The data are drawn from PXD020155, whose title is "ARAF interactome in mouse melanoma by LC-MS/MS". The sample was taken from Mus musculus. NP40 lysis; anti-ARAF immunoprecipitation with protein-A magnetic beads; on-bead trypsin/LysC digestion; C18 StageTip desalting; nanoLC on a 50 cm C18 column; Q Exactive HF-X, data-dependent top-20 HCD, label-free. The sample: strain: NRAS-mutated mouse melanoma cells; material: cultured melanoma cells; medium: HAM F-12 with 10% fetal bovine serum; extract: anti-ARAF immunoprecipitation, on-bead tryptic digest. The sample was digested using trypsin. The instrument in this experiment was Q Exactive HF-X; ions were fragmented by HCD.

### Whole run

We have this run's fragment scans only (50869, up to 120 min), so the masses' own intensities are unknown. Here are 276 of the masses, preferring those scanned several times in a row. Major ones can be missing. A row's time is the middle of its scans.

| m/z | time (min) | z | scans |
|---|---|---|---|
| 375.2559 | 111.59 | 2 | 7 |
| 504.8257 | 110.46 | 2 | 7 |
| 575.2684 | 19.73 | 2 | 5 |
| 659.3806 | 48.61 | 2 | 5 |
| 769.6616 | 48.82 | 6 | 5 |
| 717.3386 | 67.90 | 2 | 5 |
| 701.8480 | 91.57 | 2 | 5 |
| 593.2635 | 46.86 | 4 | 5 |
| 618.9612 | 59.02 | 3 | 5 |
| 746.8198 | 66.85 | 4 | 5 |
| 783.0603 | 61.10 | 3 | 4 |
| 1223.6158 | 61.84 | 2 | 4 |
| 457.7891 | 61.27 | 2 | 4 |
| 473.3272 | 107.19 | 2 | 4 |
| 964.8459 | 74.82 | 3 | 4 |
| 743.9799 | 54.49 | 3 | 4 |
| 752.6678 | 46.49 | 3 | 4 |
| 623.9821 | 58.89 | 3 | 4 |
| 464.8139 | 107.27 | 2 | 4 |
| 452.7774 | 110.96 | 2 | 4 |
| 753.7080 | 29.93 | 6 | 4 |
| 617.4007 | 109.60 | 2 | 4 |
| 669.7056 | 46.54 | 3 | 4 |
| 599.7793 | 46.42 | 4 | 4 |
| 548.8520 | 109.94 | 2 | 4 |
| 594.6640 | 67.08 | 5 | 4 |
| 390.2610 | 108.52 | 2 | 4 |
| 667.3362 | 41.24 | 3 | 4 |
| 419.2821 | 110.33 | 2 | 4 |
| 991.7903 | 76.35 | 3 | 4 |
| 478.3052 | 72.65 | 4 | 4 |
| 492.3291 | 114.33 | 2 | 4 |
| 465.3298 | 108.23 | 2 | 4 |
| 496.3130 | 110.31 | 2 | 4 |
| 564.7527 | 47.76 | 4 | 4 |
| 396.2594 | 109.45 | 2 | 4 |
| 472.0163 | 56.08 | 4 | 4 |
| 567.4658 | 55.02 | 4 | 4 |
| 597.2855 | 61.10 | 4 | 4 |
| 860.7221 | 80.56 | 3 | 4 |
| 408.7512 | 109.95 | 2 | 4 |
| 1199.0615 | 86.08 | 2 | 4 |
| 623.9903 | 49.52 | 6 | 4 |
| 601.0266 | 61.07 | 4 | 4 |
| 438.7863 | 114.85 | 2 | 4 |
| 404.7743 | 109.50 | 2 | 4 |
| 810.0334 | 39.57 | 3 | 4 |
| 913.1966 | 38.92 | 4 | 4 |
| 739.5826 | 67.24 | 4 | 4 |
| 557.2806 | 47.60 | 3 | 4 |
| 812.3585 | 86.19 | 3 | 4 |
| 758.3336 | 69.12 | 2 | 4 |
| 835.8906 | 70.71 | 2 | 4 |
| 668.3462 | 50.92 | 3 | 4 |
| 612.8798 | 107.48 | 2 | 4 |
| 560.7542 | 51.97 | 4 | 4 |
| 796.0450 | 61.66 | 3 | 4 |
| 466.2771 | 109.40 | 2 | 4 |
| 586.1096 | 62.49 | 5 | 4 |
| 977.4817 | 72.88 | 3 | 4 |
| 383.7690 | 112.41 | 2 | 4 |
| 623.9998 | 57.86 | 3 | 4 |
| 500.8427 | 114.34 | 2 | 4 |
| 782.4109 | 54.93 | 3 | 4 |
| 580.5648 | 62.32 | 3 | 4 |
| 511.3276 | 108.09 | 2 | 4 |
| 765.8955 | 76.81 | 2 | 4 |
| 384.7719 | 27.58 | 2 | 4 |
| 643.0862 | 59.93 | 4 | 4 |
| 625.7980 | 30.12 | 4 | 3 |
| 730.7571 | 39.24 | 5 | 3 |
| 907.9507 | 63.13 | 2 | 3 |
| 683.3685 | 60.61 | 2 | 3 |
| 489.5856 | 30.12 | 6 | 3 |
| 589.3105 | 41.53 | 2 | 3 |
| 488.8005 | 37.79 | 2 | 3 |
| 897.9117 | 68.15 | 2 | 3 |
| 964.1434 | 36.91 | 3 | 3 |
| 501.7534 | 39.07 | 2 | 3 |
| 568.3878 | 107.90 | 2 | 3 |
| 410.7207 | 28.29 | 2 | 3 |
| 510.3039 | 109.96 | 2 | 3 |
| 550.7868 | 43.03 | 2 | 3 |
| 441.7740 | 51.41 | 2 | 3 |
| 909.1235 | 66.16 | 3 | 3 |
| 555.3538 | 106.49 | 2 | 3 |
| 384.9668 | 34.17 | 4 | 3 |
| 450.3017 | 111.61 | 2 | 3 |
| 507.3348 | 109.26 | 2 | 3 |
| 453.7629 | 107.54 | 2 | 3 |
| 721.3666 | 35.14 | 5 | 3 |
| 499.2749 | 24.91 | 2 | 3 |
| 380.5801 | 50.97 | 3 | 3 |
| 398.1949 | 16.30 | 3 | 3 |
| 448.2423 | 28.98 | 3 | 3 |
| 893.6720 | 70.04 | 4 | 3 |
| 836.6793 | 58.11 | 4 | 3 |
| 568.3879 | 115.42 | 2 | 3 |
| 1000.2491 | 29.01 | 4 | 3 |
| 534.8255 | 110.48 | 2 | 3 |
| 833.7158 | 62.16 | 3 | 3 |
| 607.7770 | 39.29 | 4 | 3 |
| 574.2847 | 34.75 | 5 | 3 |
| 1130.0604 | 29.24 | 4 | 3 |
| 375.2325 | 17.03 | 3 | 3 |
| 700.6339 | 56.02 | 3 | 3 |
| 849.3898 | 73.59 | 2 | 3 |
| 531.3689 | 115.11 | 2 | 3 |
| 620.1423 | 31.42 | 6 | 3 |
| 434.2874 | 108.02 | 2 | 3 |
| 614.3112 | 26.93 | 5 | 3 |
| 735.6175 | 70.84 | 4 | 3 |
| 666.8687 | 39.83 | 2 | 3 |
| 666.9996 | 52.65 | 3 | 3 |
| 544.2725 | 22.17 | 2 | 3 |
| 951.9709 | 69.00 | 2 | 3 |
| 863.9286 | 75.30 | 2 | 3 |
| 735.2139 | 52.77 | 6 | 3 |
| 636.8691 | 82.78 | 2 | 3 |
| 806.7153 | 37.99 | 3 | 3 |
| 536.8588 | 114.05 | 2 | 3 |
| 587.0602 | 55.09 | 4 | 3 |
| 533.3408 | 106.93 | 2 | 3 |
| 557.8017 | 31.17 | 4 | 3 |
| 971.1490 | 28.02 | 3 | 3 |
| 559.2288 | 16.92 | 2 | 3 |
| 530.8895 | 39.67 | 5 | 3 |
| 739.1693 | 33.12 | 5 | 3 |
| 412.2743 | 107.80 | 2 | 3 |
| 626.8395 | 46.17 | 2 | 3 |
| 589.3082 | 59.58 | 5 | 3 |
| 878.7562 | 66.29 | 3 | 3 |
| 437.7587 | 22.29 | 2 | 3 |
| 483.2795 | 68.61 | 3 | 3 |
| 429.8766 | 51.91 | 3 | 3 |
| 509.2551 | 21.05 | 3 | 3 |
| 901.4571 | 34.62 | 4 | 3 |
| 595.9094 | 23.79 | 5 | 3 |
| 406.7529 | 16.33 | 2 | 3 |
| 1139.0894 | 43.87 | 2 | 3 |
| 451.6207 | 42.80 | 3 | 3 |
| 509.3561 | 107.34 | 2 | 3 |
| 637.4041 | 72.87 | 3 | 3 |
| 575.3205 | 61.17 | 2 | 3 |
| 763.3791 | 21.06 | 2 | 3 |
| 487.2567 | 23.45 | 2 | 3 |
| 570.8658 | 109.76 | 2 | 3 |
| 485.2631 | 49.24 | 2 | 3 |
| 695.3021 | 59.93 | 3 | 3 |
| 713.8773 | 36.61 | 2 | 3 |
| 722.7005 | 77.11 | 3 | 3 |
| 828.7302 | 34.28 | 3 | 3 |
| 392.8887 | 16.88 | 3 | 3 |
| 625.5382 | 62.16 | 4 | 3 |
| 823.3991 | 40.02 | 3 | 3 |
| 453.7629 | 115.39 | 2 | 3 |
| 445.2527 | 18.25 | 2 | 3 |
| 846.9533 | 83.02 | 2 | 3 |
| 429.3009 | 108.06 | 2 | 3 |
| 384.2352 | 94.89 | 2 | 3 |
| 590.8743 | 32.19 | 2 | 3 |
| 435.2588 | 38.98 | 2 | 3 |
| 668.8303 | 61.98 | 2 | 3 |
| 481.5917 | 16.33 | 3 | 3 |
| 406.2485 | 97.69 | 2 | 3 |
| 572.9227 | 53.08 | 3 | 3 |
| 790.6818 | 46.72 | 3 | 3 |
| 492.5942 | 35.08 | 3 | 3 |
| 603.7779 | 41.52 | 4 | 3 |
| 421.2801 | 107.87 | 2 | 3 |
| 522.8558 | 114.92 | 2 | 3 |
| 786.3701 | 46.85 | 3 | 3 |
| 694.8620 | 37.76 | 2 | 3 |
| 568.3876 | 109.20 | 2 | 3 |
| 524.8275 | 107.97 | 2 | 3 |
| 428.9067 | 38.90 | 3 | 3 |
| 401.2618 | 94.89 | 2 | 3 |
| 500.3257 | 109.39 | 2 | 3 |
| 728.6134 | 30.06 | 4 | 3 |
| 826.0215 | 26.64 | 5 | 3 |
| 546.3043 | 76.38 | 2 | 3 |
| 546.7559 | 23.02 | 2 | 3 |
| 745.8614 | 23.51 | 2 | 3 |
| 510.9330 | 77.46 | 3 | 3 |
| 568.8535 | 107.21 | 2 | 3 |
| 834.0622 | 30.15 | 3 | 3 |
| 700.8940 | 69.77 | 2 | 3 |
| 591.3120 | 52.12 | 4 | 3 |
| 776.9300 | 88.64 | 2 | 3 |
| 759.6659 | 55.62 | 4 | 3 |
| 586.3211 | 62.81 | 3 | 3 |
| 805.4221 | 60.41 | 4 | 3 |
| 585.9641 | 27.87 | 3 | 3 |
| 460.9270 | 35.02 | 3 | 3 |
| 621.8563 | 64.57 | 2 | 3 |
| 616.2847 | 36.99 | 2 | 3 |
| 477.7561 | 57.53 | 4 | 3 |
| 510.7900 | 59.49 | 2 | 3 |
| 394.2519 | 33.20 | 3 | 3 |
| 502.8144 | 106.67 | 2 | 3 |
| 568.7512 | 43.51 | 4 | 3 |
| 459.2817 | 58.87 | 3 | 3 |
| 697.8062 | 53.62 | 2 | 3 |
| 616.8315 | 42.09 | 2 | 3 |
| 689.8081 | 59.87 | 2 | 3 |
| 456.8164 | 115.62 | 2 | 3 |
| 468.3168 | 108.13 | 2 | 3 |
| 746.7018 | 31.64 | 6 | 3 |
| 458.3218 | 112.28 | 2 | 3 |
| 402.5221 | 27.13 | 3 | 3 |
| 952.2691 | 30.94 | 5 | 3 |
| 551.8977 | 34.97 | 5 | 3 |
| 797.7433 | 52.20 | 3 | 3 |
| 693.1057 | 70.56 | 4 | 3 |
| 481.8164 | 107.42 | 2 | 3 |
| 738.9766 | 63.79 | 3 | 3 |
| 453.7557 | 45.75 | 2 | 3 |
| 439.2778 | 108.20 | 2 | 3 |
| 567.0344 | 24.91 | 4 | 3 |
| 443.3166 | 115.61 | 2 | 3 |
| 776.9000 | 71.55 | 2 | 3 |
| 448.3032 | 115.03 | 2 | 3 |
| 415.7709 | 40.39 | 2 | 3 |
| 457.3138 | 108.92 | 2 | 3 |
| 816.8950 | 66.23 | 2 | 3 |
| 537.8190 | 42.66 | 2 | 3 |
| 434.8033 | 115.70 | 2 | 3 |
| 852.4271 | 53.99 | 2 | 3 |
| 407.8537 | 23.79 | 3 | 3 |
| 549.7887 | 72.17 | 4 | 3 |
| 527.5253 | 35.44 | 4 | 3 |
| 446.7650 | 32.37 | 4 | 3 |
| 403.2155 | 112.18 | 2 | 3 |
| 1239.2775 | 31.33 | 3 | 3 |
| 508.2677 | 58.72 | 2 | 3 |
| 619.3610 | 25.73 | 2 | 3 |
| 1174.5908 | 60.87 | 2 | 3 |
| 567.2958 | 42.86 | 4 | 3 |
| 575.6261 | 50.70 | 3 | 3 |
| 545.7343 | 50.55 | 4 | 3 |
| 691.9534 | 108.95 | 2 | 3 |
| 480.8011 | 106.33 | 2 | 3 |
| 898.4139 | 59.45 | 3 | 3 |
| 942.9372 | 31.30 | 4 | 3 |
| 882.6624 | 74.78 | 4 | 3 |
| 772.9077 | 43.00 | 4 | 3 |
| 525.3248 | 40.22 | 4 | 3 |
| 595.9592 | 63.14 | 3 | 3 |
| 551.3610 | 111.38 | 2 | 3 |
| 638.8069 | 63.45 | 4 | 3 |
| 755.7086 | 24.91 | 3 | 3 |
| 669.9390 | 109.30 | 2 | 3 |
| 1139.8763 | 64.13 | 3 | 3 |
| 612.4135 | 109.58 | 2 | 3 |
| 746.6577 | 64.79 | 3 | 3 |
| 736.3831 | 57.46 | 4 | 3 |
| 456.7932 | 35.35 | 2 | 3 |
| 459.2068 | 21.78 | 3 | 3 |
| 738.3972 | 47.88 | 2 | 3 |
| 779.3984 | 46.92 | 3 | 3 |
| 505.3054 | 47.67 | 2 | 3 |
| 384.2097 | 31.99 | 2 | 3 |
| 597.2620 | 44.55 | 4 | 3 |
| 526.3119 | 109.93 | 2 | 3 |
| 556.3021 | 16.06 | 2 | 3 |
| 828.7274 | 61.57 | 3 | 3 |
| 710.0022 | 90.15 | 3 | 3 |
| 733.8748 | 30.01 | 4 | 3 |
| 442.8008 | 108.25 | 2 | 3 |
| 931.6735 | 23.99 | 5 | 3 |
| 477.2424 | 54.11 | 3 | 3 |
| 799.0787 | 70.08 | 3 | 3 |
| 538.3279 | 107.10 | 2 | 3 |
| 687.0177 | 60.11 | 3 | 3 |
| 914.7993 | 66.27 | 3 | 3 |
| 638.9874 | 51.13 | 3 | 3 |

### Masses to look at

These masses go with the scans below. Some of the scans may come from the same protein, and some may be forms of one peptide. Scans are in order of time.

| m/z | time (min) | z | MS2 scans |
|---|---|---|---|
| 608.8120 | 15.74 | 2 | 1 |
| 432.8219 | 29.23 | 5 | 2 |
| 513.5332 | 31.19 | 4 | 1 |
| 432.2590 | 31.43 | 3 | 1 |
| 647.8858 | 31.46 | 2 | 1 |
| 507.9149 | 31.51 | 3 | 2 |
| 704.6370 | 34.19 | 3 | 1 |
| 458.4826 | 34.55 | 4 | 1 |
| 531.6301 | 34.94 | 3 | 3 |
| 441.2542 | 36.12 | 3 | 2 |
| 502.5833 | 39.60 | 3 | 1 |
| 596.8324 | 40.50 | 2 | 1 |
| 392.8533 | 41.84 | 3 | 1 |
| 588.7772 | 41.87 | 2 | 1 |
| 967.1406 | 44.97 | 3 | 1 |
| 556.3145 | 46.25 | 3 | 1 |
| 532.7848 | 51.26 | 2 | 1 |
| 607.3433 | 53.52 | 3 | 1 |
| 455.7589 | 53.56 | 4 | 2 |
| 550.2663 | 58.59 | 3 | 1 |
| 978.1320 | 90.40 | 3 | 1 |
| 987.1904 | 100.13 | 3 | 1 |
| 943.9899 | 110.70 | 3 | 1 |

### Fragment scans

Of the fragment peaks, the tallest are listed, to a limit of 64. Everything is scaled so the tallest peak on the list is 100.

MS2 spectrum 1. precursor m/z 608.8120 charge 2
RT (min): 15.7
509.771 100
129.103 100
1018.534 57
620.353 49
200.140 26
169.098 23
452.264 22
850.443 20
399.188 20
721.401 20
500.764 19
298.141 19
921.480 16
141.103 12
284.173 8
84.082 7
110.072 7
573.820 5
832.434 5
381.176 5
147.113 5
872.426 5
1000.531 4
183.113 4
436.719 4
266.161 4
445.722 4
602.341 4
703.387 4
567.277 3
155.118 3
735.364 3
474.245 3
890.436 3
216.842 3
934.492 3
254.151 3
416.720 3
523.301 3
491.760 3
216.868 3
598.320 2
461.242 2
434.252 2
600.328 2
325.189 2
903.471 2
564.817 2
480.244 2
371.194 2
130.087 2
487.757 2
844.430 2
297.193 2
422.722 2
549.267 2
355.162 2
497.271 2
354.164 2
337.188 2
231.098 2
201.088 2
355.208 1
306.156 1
Fragment annotation: none
Ranking: unidentified
Seems to contain ions of: AKPAETPAPAHK, 2+, precursor 609.34. Ions: 147.113: y1 | 200.140: b2 | 284.173: y2 | 297.193: b3 | 355.208: y3 | 452.264: y4 | 497.271: b5 | 523.301: y5 | 598.320: b6 | 620.353: y6 | 721.401: y7 | 850.443: y8 | 921.480: y9 | 1018.534: y10

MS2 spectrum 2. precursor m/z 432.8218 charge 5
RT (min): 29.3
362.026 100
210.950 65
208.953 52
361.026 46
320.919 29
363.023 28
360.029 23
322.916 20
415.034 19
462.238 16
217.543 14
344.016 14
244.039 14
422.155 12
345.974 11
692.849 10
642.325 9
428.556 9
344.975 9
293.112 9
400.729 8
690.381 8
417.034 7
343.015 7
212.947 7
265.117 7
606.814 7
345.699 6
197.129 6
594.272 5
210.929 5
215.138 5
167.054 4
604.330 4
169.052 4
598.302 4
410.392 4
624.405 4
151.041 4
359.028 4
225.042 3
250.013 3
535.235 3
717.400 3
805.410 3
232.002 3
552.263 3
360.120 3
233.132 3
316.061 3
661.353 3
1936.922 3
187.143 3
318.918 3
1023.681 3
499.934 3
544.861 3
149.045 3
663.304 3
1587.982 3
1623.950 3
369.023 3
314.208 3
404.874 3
Fragment annotation: 690.381: y6 | 345.699: y6^2+ | 805.410: y7 +D | 606.814: y11^2+ | 404.874: y11^3+ | 642.325: y12^2+ +A | 428.556: y12^3+ | 692.849: y13^2+ +T | 462.238: y13^3+ | 499.934: y14^3+ +I | 293.112: b2 +YE | 422.155: b3 +E | 535.235: b4 +L | 663.304: b5 +Q | 598.302: y11-NH3^2+ | 265.117: a2
Ranking:
1. YEELQITAGRHGDSVRNSK - secure
From: Keratin, type II cytoskeletal 1 (KRT1, P04264, Homo sapiens) (or a close relative), a common contaminant

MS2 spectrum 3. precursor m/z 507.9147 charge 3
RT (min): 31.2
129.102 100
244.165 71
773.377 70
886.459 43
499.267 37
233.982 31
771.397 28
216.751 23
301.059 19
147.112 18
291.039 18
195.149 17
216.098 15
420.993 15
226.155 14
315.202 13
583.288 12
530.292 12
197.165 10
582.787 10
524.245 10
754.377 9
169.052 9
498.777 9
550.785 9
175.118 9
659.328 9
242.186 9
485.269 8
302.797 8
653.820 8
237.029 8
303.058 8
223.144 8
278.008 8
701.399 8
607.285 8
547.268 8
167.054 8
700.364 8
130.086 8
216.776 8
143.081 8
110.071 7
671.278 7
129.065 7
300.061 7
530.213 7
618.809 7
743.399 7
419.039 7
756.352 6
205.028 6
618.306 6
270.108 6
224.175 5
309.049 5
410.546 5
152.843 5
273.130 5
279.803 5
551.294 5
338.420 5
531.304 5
Fragment annotation: 147.112: y1 +K | 244.165: y2 +P | 547.268: y9^2+ | 582.787: y10^2+ +A | 618.306: y11^2+ +A | 653.820: y12^2+ +A | 216.098: b2 +TN | 129.102: y1-H2O | 130.086: y1-NH3 | 226.155: y2-H2O | 550.785: y10-CH4SO^2+ | 270.108: b3-NH3 | 583.288: y10^2+ isotope | 618.809: y11^2+ isotope
Ranking:
1. TNAAAMNM[Oxidation]GRPFPK - uncertain
2. TNAAAM[Oxidation]NMGRPFPK - uncertain
These differ only in where the modification sits.
From: La-related protein 4 (Larp4, Q8BWW4)
Apparently also in the isolation window: KLNESQAPK, 2+, precursor 507.78. Ions: 242.186: b2 | 315.202: y3 | 485.269: b4 | 530.292: y5 | 700.364: b6 | 771.397: b7 | 773.377: y7 | 886.459: y8

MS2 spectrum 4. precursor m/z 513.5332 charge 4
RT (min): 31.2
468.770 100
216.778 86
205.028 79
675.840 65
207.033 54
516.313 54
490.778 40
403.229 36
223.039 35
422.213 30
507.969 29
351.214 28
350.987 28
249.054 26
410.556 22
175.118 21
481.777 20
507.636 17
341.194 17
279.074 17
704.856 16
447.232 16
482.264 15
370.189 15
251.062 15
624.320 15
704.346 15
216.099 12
Fragment annotation: 175.118: y1 +R | 403.229: y3 +ID | 516.313: y4 +L | 351.214: y6^2+ +GK | 341.194: b6^2+ | 675.840: b12^2+ | 704.346: b13^2+ +G
Ranking:
1. VGRRPDQQLQGDGKLIDR - probable
From: SERPINE1 mRNA-binding protein 1 (Serbp1, Q9CY58)

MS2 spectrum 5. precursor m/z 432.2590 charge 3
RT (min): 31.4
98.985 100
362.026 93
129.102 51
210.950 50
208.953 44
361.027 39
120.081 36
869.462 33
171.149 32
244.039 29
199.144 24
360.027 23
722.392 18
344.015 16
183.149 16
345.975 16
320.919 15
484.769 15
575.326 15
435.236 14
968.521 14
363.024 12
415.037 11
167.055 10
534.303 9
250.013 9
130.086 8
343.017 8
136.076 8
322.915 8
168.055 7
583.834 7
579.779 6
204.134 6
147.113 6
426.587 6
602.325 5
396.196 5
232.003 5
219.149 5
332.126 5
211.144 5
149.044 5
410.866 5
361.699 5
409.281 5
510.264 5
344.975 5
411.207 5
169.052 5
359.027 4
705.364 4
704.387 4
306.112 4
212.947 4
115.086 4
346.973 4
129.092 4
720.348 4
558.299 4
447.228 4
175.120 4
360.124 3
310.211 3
Fragment annotation: 147.113: y1 +K | 204.134: y2 +G | 575.326: y5 +TRN | 722.392: y6 +F | 361.699: y6^2+ | 869.462: y7 +F | 435.236: y7^2+ | 484.769: y8^2+ +V | 534.303: y9^2+ +V | 583.834: y10^2+ +V | 129.102: y1-H2O | 130.086: y1-NH3 | 558.299: y5-NH3 | 704.387: y6-H2O | 705.364: y6-NH3 | 211.144: b2-NH3 | 310.211: b3-NH3 | 409.281: b4-NH3 | 426.587: p-NH3^3+ | 120.081: F immonium
Ranking:
1. KVVVFFTRNGK - secure
From: SPRY domain containing 3 (Spryd3, E9Q9B3)

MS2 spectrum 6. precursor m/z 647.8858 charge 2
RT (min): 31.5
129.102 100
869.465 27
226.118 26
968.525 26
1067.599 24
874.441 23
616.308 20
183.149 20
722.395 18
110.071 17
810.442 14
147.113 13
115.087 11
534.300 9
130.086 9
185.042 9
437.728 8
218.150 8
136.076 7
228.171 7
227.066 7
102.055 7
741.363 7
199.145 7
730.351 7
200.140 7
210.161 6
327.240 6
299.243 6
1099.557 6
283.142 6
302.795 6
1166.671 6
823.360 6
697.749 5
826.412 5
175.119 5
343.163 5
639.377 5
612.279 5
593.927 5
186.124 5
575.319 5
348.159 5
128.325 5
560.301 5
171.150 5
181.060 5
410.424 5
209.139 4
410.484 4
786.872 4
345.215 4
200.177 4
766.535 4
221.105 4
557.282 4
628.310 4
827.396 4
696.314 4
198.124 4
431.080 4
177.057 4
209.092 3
Same neutral mass as scan 5, in a different charge state and at about the same time. Recurring here: that scan's y1, y5, y6, y7 and y9^2+.
Fragment annotation: 147.113: y1 +K | 575.319: y5 | 722.395: y6 +F | 869.465: y7 +F | 968.525: y8 +V | 1067.599: y9 +V | 534.300: y9^2+ | 1166.671: y10 +V | 228.171: b2 +KV | 327.240: b3 +V | 129.102: y1-H2O | 130.086: y1-NH3 | 186.124: y2-H2O | 210.161: b2-H2O | 200.177: a2 | 299.243: a3 | 639.377: p-NH3^2+
Ranking:
1. KVVVFFTRNGK - secure
From: SPRY domain containing 3 (Spryd3, E9Q9B3)

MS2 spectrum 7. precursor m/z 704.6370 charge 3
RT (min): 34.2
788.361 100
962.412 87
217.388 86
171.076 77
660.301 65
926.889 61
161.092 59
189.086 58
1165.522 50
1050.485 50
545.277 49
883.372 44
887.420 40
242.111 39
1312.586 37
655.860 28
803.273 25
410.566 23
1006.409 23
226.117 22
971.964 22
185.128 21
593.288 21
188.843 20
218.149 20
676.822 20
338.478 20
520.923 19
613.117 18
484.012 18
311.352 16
Fragment annotation: 545.277: y4 | 660.301: y5 +D | 788.361: y6 +Q | 887.420: y7 +V | 1050.485: y8 +Y | 1165.522: y9 +D | 1312.586: y10 +F | 883.372: y15^2+ | 926.889: y16^2+ +S | 962.412: y17^2+ +A | 189.086: b2 +TS | 171.076: b2-H2O | 242.111: b3-H2O | 161.092: a2
Ranking:
1. TSASGDGSHFDYVQDQNQR - secure
From: Band 4.1-like protein 4B (Epb41l4b, Q9JMC8)

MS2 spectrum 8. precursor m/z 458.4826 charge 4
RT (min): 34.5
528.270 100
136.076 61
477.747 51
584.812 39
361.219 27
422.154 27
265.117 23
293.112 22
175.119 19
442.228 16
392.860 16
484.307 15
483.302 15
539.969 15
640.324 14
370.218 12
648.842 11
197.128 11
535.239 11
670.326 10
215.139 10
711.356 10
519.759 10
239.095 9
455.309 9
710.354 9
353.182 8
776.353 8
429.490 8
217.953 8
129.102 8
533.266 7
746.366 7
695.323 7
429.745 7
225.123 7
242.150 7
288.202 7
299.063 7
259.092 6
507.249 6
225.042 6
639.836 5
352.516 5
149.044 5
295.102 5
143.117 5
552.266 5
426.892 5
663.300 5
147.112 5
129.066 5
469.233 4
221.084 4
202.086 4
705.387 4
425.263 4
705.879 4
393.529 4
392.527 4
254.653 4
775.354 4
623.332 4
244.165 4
Against scan 2, this peptide measures about 329.17 Da lighter. Recurring here: that scan's b2, b3, b4 and b5. Shifted by that mass, divided by the ion's charge: that scan's y6 to 361.219 (y3 here), y11^2+ to 442.228 (y8^2+ here), y12^2+ to 477.747 (y9^2+ here), y13^2+ to 528.270 (y10^2+ here), y13^3+ to 352.516 (y10^3+ here).
Fragment annotation: 175.119: y1 +R | 361.219: y3 +SV | 533.266: y5 +GD | 670.326: y6 +H | 442.228: y8^2+ +GR | 477.747: y9^2+ +A | 528.270: y10^2+ +T | 352.516: y10^3+ | 584.812: y11^2+ +I | 648.842: y12^2+ +Q | 705.387: y13^2+ +L | 293.112: b2 +YE | 422.154: b3 +E | 535.239: b4 +L | 663.300: b5 +Q | 469.233: y9-NH3^2+ | 519.759: y10-NH3^2+ | 639.836: y12-H2O^2+ | 640.324: y12-NH3^2+ | 265.117: a2 | 129.066: int(AG) | 197.128: int(IT-H2O) | 215.139: int(IT) | 242.150: int(LQ) | 259.092: int(EE) | 136.076: Y immonium
Ranking:
1. YEELQITAGRHGDSVR - secure
From: Keratin, type II cytoskeletal 1 (KRT1, P04264, Homo sapiens) (or a close relative), a common contaminant

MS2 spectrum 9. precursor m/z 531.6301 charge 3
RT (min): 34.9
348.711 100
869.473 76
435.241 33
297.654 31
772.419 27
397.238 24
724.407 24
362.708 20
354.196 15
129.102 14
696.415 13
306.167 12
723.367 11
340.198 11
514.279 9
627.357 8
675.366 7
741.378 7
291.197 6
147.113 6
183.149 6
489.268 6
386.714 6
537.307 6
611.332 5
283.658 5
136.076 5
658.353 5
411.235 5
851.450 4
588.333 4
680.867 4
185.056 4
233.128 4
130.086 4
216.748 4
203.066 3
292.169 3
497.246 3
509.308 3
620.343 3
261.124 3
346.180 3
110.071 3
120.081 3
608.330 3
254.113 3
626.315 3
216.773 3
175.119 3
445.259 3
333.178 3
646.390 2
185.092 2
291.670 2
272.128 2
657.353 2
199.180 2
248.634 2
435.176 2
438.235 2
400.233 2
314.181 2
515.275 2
Fragment annotation: 147.113: y1 +K | 333.178: y3 +AD | 489.268: y5 +GV | 588.333: y6 +V | 675.366: y7 +S | 772.419: y8 +P | 386.714: y8^2+ | 869.473: y9 +P | 435.241: y9^2+ | 400.233: b3 +DRK | 514.279: b4 +N | 611.332: b5 +P | 306.167: b5^2+ | 724.407: b6 +L | 362.708: b6^2+ | 411.235: b7^2+ +P | 129.102: y1-H2O | 130.086: y1-NH3 | 657.353: y7-H2O | 851.450: y9-H2O | 497.246: b4-NH3 | 248.634: b4-H2O^2+ | 297.654: b5-NH3^2+ | 354.196: b6-NH3^2+ | 696.415: a6 | 185.092: int(PS) | 340.198: int(KNP) | 438.235: int(PPSVG) | 537.307: int(PPSVGV)
Ranking:
1. DRKNPLPPSVGVADK - secure
From: SERPINE1 mRNA-binding protein 1 (Serbp1, Q9CY58)

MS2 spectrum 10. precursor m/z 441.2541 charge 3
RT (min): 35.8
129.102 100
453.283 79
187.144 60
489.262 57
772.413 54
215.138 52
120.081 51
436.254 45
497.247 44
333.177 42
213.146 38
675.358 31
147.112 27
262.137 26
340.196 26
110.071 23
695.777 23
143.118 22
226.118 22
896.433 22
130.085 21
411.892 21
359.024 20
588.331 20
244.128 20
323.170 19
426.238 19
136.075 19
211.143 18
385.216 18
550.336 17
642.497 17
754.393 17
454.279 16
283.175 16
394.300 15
Compared with scan 9, this peptide measures about 271.13 Da lighter. Shared peaks include that scan's y1, y3, y5, y6, y7 and y8. Shifted by that mass: that scan's b5 to 340.196 (b3 here), b6 to 453.283 (b4 here).
Fragment annotation: 147.112: y1 +K | 262.137: y2 +D | 333.177: y3 +A | 489.262: y5 +GV | 588.331: y6 +V | 675.358: y7 +S | 772.413: y8 +P | 340.196: b3 +KNP | 453.283: b4 +L | 550.336: b5 +P | 129.102: y1-H2O | 130.085: y1-NH3 | 244.128: y2-H2O | 754.393: y8-H2O | 426.238: y9-H2O^2+ | 226.118: b2-NH3 | 323.170: b3-NH3 | 436.254: b4-NH3 | 211.143: int(PL)
Ranking:
1. KNPLPPSVGVADK - secure
From: SERPINE1 mRNA-binding protein 1 (Serbp1, Q9CY58)

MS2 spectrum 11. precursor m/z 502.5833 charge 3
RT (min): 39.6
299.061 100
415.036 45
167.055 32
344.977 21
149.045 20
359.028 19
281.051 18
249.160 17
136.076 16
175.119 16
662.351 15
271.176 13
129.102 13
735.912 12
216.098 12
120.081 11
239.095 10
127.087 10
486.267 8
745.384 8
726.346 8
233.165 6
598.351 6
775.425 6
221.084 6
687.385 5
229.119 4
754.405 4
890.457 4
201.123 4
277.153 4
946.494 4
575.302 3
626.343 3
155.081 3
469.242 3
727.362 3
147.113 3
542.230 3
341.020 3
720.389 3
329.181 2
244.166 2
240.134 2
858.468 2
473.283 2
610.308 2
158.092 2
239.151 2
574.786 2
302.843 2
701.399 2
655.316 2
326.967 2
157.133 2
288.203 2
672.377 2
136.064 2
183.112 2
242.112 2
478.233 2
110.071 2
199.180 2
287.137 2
Fragment annotation: 147.113: y1 +K | 244.166: y2 +P | 946.494: y8 | 574.786: y10^2+ +AM | 610.308: y11^2+ +A | 216.098: b2 +TN | 287.137: b3 +A | 129.102: y1-H2O | 120.081: F immonium
Ranking:
1. TNAAAMNMGRPFPK - probable
From: La-related protein 4 (Larp4, Q8BWW4)

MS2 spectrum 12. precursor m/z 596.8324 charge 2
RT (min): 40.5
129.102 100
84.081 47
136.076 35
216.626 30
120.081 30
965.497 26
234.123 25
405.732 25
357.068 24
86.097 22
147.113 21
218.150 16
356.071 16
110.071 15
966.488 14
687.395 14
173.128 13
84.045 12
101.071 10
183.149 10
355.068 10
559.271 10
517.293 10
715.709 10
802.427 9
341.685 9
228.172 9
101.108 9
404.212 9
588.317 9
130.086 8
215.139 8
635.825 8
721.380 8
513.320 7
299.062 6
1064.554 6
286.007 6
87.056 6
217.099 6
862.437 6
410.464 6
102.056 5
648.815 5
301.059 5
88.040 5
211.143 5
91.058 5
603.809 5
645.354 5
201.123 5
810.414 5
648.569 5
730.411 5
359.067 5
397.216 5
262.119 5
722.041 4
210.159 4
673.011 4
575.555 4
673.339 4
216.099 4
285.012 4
Fragment annotation: 147.113: y1 +K | 218.150: y2 +A | 687.395: y6 | 802.427: y7 +D | 965.497: y8 +Y | 1064.554: y9 +V | 228.172: b2 +KV | 862.437: b7 | 129.102: y1-H2O | 130.086: y1-NH3 | 201.123: y2-NH3 | 210.159: b2-H2O | 211.143: b2-NH3 | 101.108: a1 | 588.317: p-NH3^2+ | 84.045: E-H2O immonium | 84.081: K-NH3 immonium | 86.097: L/I immonium | 87.056: N immonium | 88.040: D immonium | 102.056: E immonium | 136.076: Y immonium
Ranking:
1. KVYDLNEIAK - secure
From: Ester hydrolase C11orf54 homolog (Q91V76)

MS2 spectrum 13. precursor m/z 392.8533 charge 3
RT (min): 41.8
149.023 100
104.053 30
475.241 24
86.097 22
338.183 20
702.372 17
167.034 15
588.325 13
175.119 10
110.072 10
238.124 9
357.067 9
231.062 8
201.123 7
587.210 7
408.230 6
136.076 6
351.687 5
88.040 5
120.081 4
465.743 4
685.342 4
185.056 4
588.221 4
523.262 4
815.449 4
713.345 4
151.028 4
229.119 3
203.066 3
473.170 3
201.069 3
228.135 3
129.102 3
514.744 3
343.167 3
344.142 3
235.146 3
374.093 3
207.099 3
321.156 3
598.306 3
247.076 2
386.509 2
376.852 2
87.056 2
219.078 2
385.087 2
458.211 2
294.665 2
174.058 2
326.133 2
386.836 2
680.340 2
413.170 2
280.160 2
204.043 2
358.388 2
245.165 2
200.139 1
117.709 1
Fragment annotation: 175.119: y1 +R | 338.183: y2 +Y | 475.241: y3 +H | 238.124: y3^2+ | 588.325: y4 +L | 294.665: y4^2+ | 702.372: y5 +N | 351.687: y5^2+ | 815.449: y6 +L | 408.230: y6^2+ | 465.743: y7^2+ +D | 523.262: y8^2+ +D | 247.076: b2 +MD | 321.156: y2-NH3 | 458.211: y3-NH3 | 685.342: y5-NH3 | 514.744: y8-NH3^2+ | 219.078: a2 | 200.139: int(LN-CO) | 201.123: int(DL-CO) | 203.066: int(DD-CO) | 228.135: int(LN) | 229.119: int(DL) | 231.062: int(DD) | 86.097: L/I immonium | 87.056: N immonium | 88.040: D immonium | 104.053: M immonium | 110.072: H immonium | 136.076: Y immonium
Ranking:
1. MDDLNLHYR - secure
From: SPRY domain containing 3 (Spryd3, E9Q9B3)

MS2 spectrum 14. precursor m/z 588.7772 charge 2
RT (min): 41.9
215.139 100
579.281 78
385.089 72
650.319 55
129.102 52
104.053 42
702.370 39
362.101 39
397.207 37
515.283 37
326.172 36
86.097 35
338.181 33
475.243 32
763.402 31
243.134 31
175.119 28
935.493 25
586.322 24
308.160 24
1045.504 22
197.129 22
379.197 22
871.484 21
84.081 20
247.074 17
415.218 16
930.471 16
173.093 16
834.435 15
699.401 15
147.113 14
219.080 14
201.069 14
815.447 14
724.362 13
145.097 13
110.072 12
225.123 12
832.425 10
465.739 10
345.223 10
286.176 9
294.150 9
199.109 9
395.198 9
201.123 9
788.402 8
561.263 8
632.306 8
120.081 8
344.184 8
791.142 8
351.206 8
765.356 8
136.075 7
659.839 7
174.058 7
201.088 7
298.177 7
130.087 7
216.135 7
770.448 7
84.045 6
The same neutral mass as scan 13, at another charge and at about the same time. Shared peaks include scan 13's b2, y1, y2, y3, y5, y6 and y7^2+.
Fragment annotation: 175.119: y1 +R | 338.181: y2 +Y | 475.243: y3 +H | 702.370: y5 +NL | 815.447: y6 +L | 930.471: y7 +D | 465.739: y7^2+ | 1045.504: y8 +D | 247.074: b2 +MD | 362.101: b3 +D | 219.080: a2 | 86.097: L/I immonium | 104.053: M immonium | 110.072: H immonium | 136.075: Y immonium
Ranking:
1. MDDLNLHYR - secure
From: SPRY domain containing 3 (Spryd3, E9Q9B3)
Apparently also in the isolation window: EITALAPSTM[Oxidation]K, 2+, precursor 589.31. Ions: 147.113: y1 | 243.134: b2 | 294.150: y2 | 395.198: y3 | 415.218: b4 | 579.281: y5 | 650.319: y6 | 763.402: y7 | 834.435: y8

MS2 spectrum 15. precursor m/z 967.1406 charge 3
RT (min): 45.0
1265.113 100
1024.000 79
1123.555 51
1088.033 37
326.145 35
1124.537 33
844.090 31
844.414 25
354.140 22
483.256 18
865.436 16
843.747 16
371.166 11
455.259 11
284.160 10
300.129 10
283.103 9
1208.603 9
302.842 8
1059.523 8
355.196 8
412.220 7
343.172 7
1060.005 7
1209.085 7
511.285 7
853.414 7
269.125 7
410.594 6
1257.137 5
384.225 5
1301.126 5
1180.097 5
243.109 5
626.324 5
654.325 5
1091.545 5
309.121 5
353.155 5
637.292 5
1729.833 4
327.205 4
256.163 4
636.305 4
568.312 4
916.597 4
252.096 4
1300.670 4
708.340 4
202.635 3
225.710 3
Fragment annotation: 511.285: y5 | 568.312: y6 +G | 1091.545: y12 | 1729.833: y19 | 865.436: y19^2+ | 1024.000: y22^2+ +P[Oxidation]GF | 1059.523: y23^2+ +A | 1088.033: y24^2+ +G | 1123.555: y25^2+ +A | 1180.097: y26^2+ +I | 1208.603: y27^2+ +G | 1265.113: y28^2+ +P[Oxidation] | 1300.670: y29^2+ +A | 243.109: b3 +GAN | 300.129: b4 +G | 371.166: b5 +A | 654.325: b8 +P[Oxidation]GI | 853.414: b11 +AGA | 284.160: y3-NH3 | 283.103: b4-NH3 | 353.155: b5-H2O | 354.140: b5-NH3 | 636.305: b8-H2O | 637.292: b8-NH3 | 708.340: b9-NH3 | 343.172: a5 | 626.324: a8 | 355.196: int(AP[Oxidation]GI) | 412.220: int(P[Oxidation]GIAG) | 483.256: int(P[Oxidation]GIAGA)
Ranking:
1. GANGAP[Oxidation]GIAGAP[Oxidation]GFP[Oxidation]GARGPSGPQGPSGPP[Oxidation]GPK - outside chance
From: Collagen alpha-1(I) chain (Col1a1, P11087), if the peptide is right

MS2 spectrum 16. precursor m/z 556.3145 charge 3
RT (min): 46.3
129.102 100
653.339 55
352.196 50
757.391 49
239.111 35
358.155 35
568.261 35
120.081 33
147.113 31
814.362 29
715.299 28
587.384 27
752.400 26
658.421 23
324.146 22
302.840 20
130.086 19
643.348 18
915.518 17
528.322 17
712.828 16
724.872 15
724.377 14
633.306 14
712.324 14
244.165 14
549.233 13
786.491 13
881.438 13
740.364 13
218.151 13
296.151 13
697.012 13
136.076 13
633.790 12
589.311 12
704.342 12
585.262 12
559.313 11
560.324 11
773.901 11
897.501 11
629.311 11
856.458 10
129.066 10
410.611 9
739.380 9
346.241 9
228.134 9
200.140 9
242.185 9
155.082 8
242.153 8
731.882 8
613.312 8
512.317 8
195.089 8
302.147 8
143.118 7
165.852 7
Fragment annotation: 147.113: y1 +K | 218.151: y2 +A | 346.241: y3 +K | 587.384: y6 +GAL | 658.421: y7 +A | 786.491: y8 +Q | 915.518: y9 +E | 239.111: b2 +TH | 352.196: b3 +L | 653.339: b6 +PGF | 752.400: b7 +V | 881.438: b8 +E | 129.102: y1-H2O | 130.086: y1-NH3 | 200.140: y2-H2O | 897.501: y9-H2O | 302.147: int(PGF) | 120.081: F immonium
Ranking:
1. THLPGFVEQAGALKAK - secure
From: Peroxiredoxin-5, mitochondrial (Prdx5, P99029)
Apparently also in the isolation window: HWPFM[Oxidation]VVNDAGRPK, 3+, precursor 557.28. Ions: 244.165: y2 | 324.146: b2 | 528.322: y5 | 568.261: b4 | 643.348: y6 | 715.299: b5 | 757.391: y7 | 814.362: b6 | 856.458: y8

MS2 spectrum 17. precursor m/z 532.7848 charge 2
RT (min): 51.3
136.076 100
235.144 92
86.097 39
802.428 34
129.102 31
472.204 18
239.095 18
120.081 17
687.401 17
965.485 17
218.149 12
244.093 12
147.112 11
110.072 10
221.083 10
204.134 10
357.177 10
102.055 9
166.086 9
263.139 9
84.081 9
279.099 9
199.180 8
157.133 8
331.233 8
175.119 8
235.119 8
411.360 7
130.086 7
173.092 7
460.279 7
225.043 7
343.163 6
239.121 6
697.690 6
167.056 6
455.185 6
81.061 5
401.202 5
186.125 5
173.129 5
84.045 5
Compared with scan 12, this peptide measures about 128.10 Da lighter. Recurring here: scan 12's y1, y2, y6, y7 and y8.
Fragment annotation: 147.112: y1 +K | 218.149: y2 +A | 331.233: y3 +I | 460.279: y4 +E | 687.401: y6 +LN | 802.428: y7 +D | 965.485: y8 +Y | 263.139: b2 +VY | 129.102: y1-H2O | 130.086: y1-NH3 | 235.144: a2 | 244.093: int(NE) | 279.099: int(YD) | 357.177: int(LNE) | 472.204: int(DLNE) | 84.045: E-H2O immonium | 84.081: K-NH3 immonium | 86.097: L/I immonium | 102.055: E immonium | 136.076: Y immonium
Ranking:
1. VYDLNEIAK - secure
From: Ester hydrolase C11orf54 homolog (Q91V76)

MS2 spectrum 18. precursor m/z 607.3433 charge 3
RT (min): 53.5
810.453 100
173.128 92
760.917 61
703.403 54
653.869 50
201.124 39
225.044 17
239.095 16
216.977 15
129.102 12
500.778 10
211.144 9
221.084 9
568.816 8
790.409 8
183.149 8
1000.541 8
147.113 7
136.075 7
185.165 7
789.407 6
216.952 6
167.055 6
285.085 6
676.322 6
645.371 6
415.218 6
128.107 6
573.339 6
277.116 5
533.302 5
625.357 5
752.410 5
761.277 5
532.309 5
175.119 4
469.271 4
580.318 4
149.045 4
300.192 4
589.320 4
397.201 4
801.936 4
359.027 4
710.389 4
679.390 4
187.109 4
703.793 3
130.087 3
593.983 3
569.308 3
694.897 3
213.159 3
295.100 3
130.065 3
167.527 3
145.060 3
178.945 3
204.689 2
Fragment annotation: 175.119: y1 +R | 573.339: y5 | 710.389: y6 +H | 469.271: y8^2+ +AR | 533.302: y9^2+ +Q | 568.816: y10^2+ +A | 625.357: y11^2+ +L | 653.869: y12^2+ +G | 703.403: y13^2+ +V | 760.917: y14^2+ +D | 810.453: y15^2+ +V | 201.124: b2 +SI | 300.192: b3 +V | 415.218: b4 +D | 694.897: y13-NH3^2+ | 752.410: y14-NH3^2+ | 801.936: y15-NH3^2+ | 397.201: b4-H2O | 173.128: a2 | 183.149: int(PL-CO) | 185.165: int(IV-CO) | 211.144: int(PL) | 213.159: int(IV)
Ranking:
1. SIVDVGLAQARHPLSTR - secure
From: SPRY domain containing 3 (Spryd3, E9Q9B3)

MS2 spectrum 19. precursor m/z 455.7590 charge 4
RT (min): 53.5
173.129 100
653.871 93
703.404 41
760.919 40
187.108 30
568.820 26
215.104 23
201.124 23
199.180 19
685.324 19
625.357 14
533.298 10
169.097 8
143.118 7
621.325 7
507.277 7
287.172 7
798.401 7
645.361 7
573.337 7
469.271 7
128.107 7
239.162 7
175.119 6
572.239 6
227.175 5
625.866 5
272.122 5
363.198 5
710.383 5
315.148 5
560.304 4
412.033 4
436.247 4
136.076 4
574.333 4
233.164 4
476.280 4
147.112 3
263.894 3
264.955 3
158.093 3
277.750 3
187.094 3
Same neutral mass as scan 18, at another charge and at about the same time. The peaks in common include that scan's y5, y8^2+, y9^2+, y10^2+, y11^2+, y12^2+, y13^2+ and y14^2+.
Fragment annotation: 175.119: y1 +R | 363.198: y3 +ST | 476.280: y4 +L | 573.337: y5 +P | 287.172: y5^2+ | 469.271: y8^2+ +ARH | 533.298: y9^2+ +Q | 568.820: y10^2+ +A | 625.357: y11^2+ +L | 653.871: y12^2+ +G | 436.247: y12^3+ | 703.404: y13^2+ +V | 760.919: y14^2+ +D | 201.124: b2 +SI | 158.093: y1-NH3 | 560.304: y10-NH3^2+ | 645.361: y12-NH3^2+ | 173.129: a2 | 187.108: int(VD-CO) | 215.104: int(VD) | 272.122: int(DVG)
Ranking:
1. SIVDVGLAQARHPLSTR - secure
From: SPRY domain containing 3 (Spryd3, E9Q9B3)

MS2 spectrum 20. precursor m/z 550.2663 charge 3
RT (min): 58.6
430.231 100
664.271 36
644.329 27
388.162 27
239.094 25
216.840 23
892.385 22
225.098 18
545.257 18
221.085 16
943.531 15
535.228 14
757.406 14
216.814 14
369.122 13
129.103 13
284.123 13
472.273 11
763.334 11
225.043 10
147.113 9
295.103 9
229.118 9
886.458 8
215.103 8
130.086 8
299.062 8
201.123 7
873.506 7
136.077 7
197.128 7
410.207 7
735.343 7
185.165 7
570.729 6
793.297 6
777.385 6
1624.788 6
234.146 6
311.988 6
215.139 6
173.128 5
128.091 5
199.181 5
Fragment annotation: 147.113: y1 +K | 430.231: y4 +PGE | 545.257: y5 +D | 644.329: y6 +V | 757.406: y7 +I | 886.458: y8 +E | 225.098: b2 +SH | 388.162: b3 +Y | 535.228: b4 +F | 664.271: b5 +E | 763.334: b6 +V | 892.385: b7 +E | 129.103: y1-H2O | 130.086: y1-NH3 | 735.343: a6 | 201.123: int(EV-CO) | 215.103: int(VD) | 229.118: int(EV) | 284.123: int(PGE) | 136.077: Y immonium
Ranking:
1. SHYFEVEIVDPGEK - secure
From: SPRY domain containing 3 (Spryd3, E9Q9B3)

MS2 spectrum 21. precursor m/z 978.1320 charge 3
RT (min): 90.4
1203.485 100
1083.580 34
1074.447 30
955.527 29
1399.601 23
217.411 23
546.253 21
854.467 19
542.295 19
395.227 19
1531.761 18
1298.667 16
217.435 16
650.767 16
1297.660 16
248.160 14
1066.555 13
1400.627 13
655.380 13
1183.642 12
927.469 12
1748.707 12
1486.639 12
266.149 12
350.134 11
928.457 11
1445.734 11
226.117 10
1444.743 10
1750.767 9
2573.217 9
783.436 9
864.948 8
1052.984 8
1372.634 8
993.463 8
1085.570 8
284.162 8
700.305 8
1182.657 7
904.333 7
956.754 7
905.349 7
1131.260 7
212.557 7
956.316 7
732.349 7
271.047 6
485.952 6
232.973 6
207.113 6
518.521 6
Fragment annotation: 248.160: y2 +TK | 395.227: y3 +F | 542.295: y4 +F | 655.380: y5 +I | 783.436: y6 +Q | 854.467: y7 +A | 955.527: y8 +T | 1083.580: y9 +Q | 1182.657: y10 +V | 1297.660: y11 +D | 1444.743: y12 +F | 1531.761: y13 +S | 1750.767: b17 | 1066.555: y9-NH3 | 266.149: int(PVS-H2O) | 284.162: int(PVS) | 350.134: int(SFD) | 546.253: int(PVSFD) | 1298.667: y11 isotope | 1445.734: y12 isotope
Ranking:
1. CNSGDRIGCGIEPVSFDVQTAQIFFTK - probable
From: SPRY domain containing 3 (Spryd3, E9Q9B3)

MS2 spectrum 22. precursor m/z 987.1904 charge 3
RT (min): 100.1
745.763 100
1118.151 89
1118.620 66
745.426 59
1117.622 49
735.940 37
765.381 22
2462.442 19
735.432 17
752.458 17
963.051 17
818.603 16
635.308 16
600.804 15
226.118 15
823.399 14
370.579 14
Fragment annotation: none
Ranking: unassigned

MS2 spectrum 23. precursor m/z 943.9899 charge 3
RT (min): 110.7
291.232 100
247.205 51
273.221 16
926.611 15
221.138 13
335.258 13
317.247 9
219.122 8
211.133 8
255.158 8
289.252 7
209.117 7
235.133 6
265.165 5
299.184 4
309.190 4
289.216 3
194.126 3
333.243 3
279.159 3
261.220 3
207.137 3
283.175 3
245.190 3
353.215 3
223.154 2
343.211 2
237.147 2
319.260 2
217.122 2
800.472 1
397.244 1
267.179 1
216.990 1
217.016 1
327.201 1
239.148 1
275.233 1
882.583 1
Fragment annotation: none
Ranking: none found

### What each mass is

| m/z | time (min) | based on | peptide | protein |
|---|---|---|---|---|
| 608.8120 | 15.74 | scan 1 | not assigned | - |
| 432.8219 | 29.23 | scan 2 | YEELQITAGRHGDSVRNSK | KRT1 of Homo sapiens (or a close relative), a contaminant |
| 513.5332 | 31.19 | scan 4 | VGRRPDQQLQGDGKLIDR | Serbp1 |
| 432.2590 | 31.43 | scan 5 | KVVVFFTRNGK | Spryd3 |
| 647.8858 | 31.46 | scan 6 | KVVVFFTRNGK | Spryd3 |
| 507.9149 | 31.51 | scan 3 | TNAAAMNM[Oxidation]GRPFPK (site uncertain) | Larp4 |
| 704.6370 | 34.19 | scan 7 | TSASGDGSHFDYVQDQNQR | Epb41l4b |
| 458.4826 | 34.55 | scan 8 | YEELQITAGRHGDSVR | KRT1 of Homo sapiens (or a close relative), a contaminant |
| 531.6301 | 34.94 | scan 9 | DRKNPLPPSVGVADK | Serbp1 |
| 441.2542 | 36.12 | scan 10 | KNPLPPSVGVADK | Serbp1 |
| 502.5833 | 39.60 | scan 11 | TNAAAMNMGRPFPK | Larp4 |
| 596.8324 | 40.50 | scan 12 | KVYDLNEIAK | Ester hydrolase C11orf54 homolog (Q91V76) |
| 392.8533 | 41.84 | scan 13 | MDDLNLHYR | Spryd3 |
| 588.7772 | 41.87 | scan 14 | MDDLNLHYR | Spryd3 |
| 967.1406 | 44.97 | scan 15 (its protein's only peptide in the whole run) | GANGAP[Oxidation]GIAGAP[Oxidation]GFP[Oxidation]GARGPSGPQGPSGPP[Oxidation]GPK (only a guess) | Col1a1, if the peptide is right (rests on one peptide) |
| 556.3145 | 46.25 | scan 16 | THLPGFVEQAGALKAK | Prdx5 |
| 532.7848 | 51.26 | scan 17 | VYDLNEIAK | Ester hydrolase C11orf54 homolog (Q91V76) |
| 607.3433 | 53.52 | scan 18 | SIVDVGLAQARHPLSTR | Spryd3 |
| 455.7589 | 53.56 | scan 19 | SIVDVGLAQARHPLSTR | Spryd3 |
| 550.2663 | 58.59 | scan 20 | SHYFEVEIVDPGEK | Spryd3 |
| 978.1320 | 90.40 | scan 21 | CNSGDRIGCGIEPVSFDVQTAQIFFTK | Spryd3 |
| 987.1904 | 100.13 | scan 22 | not assigned | - |
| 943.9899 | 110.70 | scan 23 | not assigned | - |

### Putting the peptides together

- Scans 2 and 8: 2 peptides of Keratin, type II cytoskeletal 1 (KRT1, P04264, Homo sapiens), a common contaminant. These scans cover residues 377-395 of its 644 residues.
- Scans 4, 9 and 10: 3 peptides of SERPINE1 mRNA-binding protein 1 (Serbp1, Q9CY58). These scans cover residues 77-91 and 109-126 of its 407 residues.
- Scans 5, 6, 13, 14, 18, 19, 20 and 21: 5 peptides of SPRY domain containing 3 (Spryd3, E9Q9B3). These scans cover residues 15-23, 139-165, 241-271 and 396-406 of its 442 residues.
- Scans 12 and 17: 2 peptides of Ester hydrolase C11orf54 homolog (Q91V76). These scans cover residues 76-85 of its 315 residues.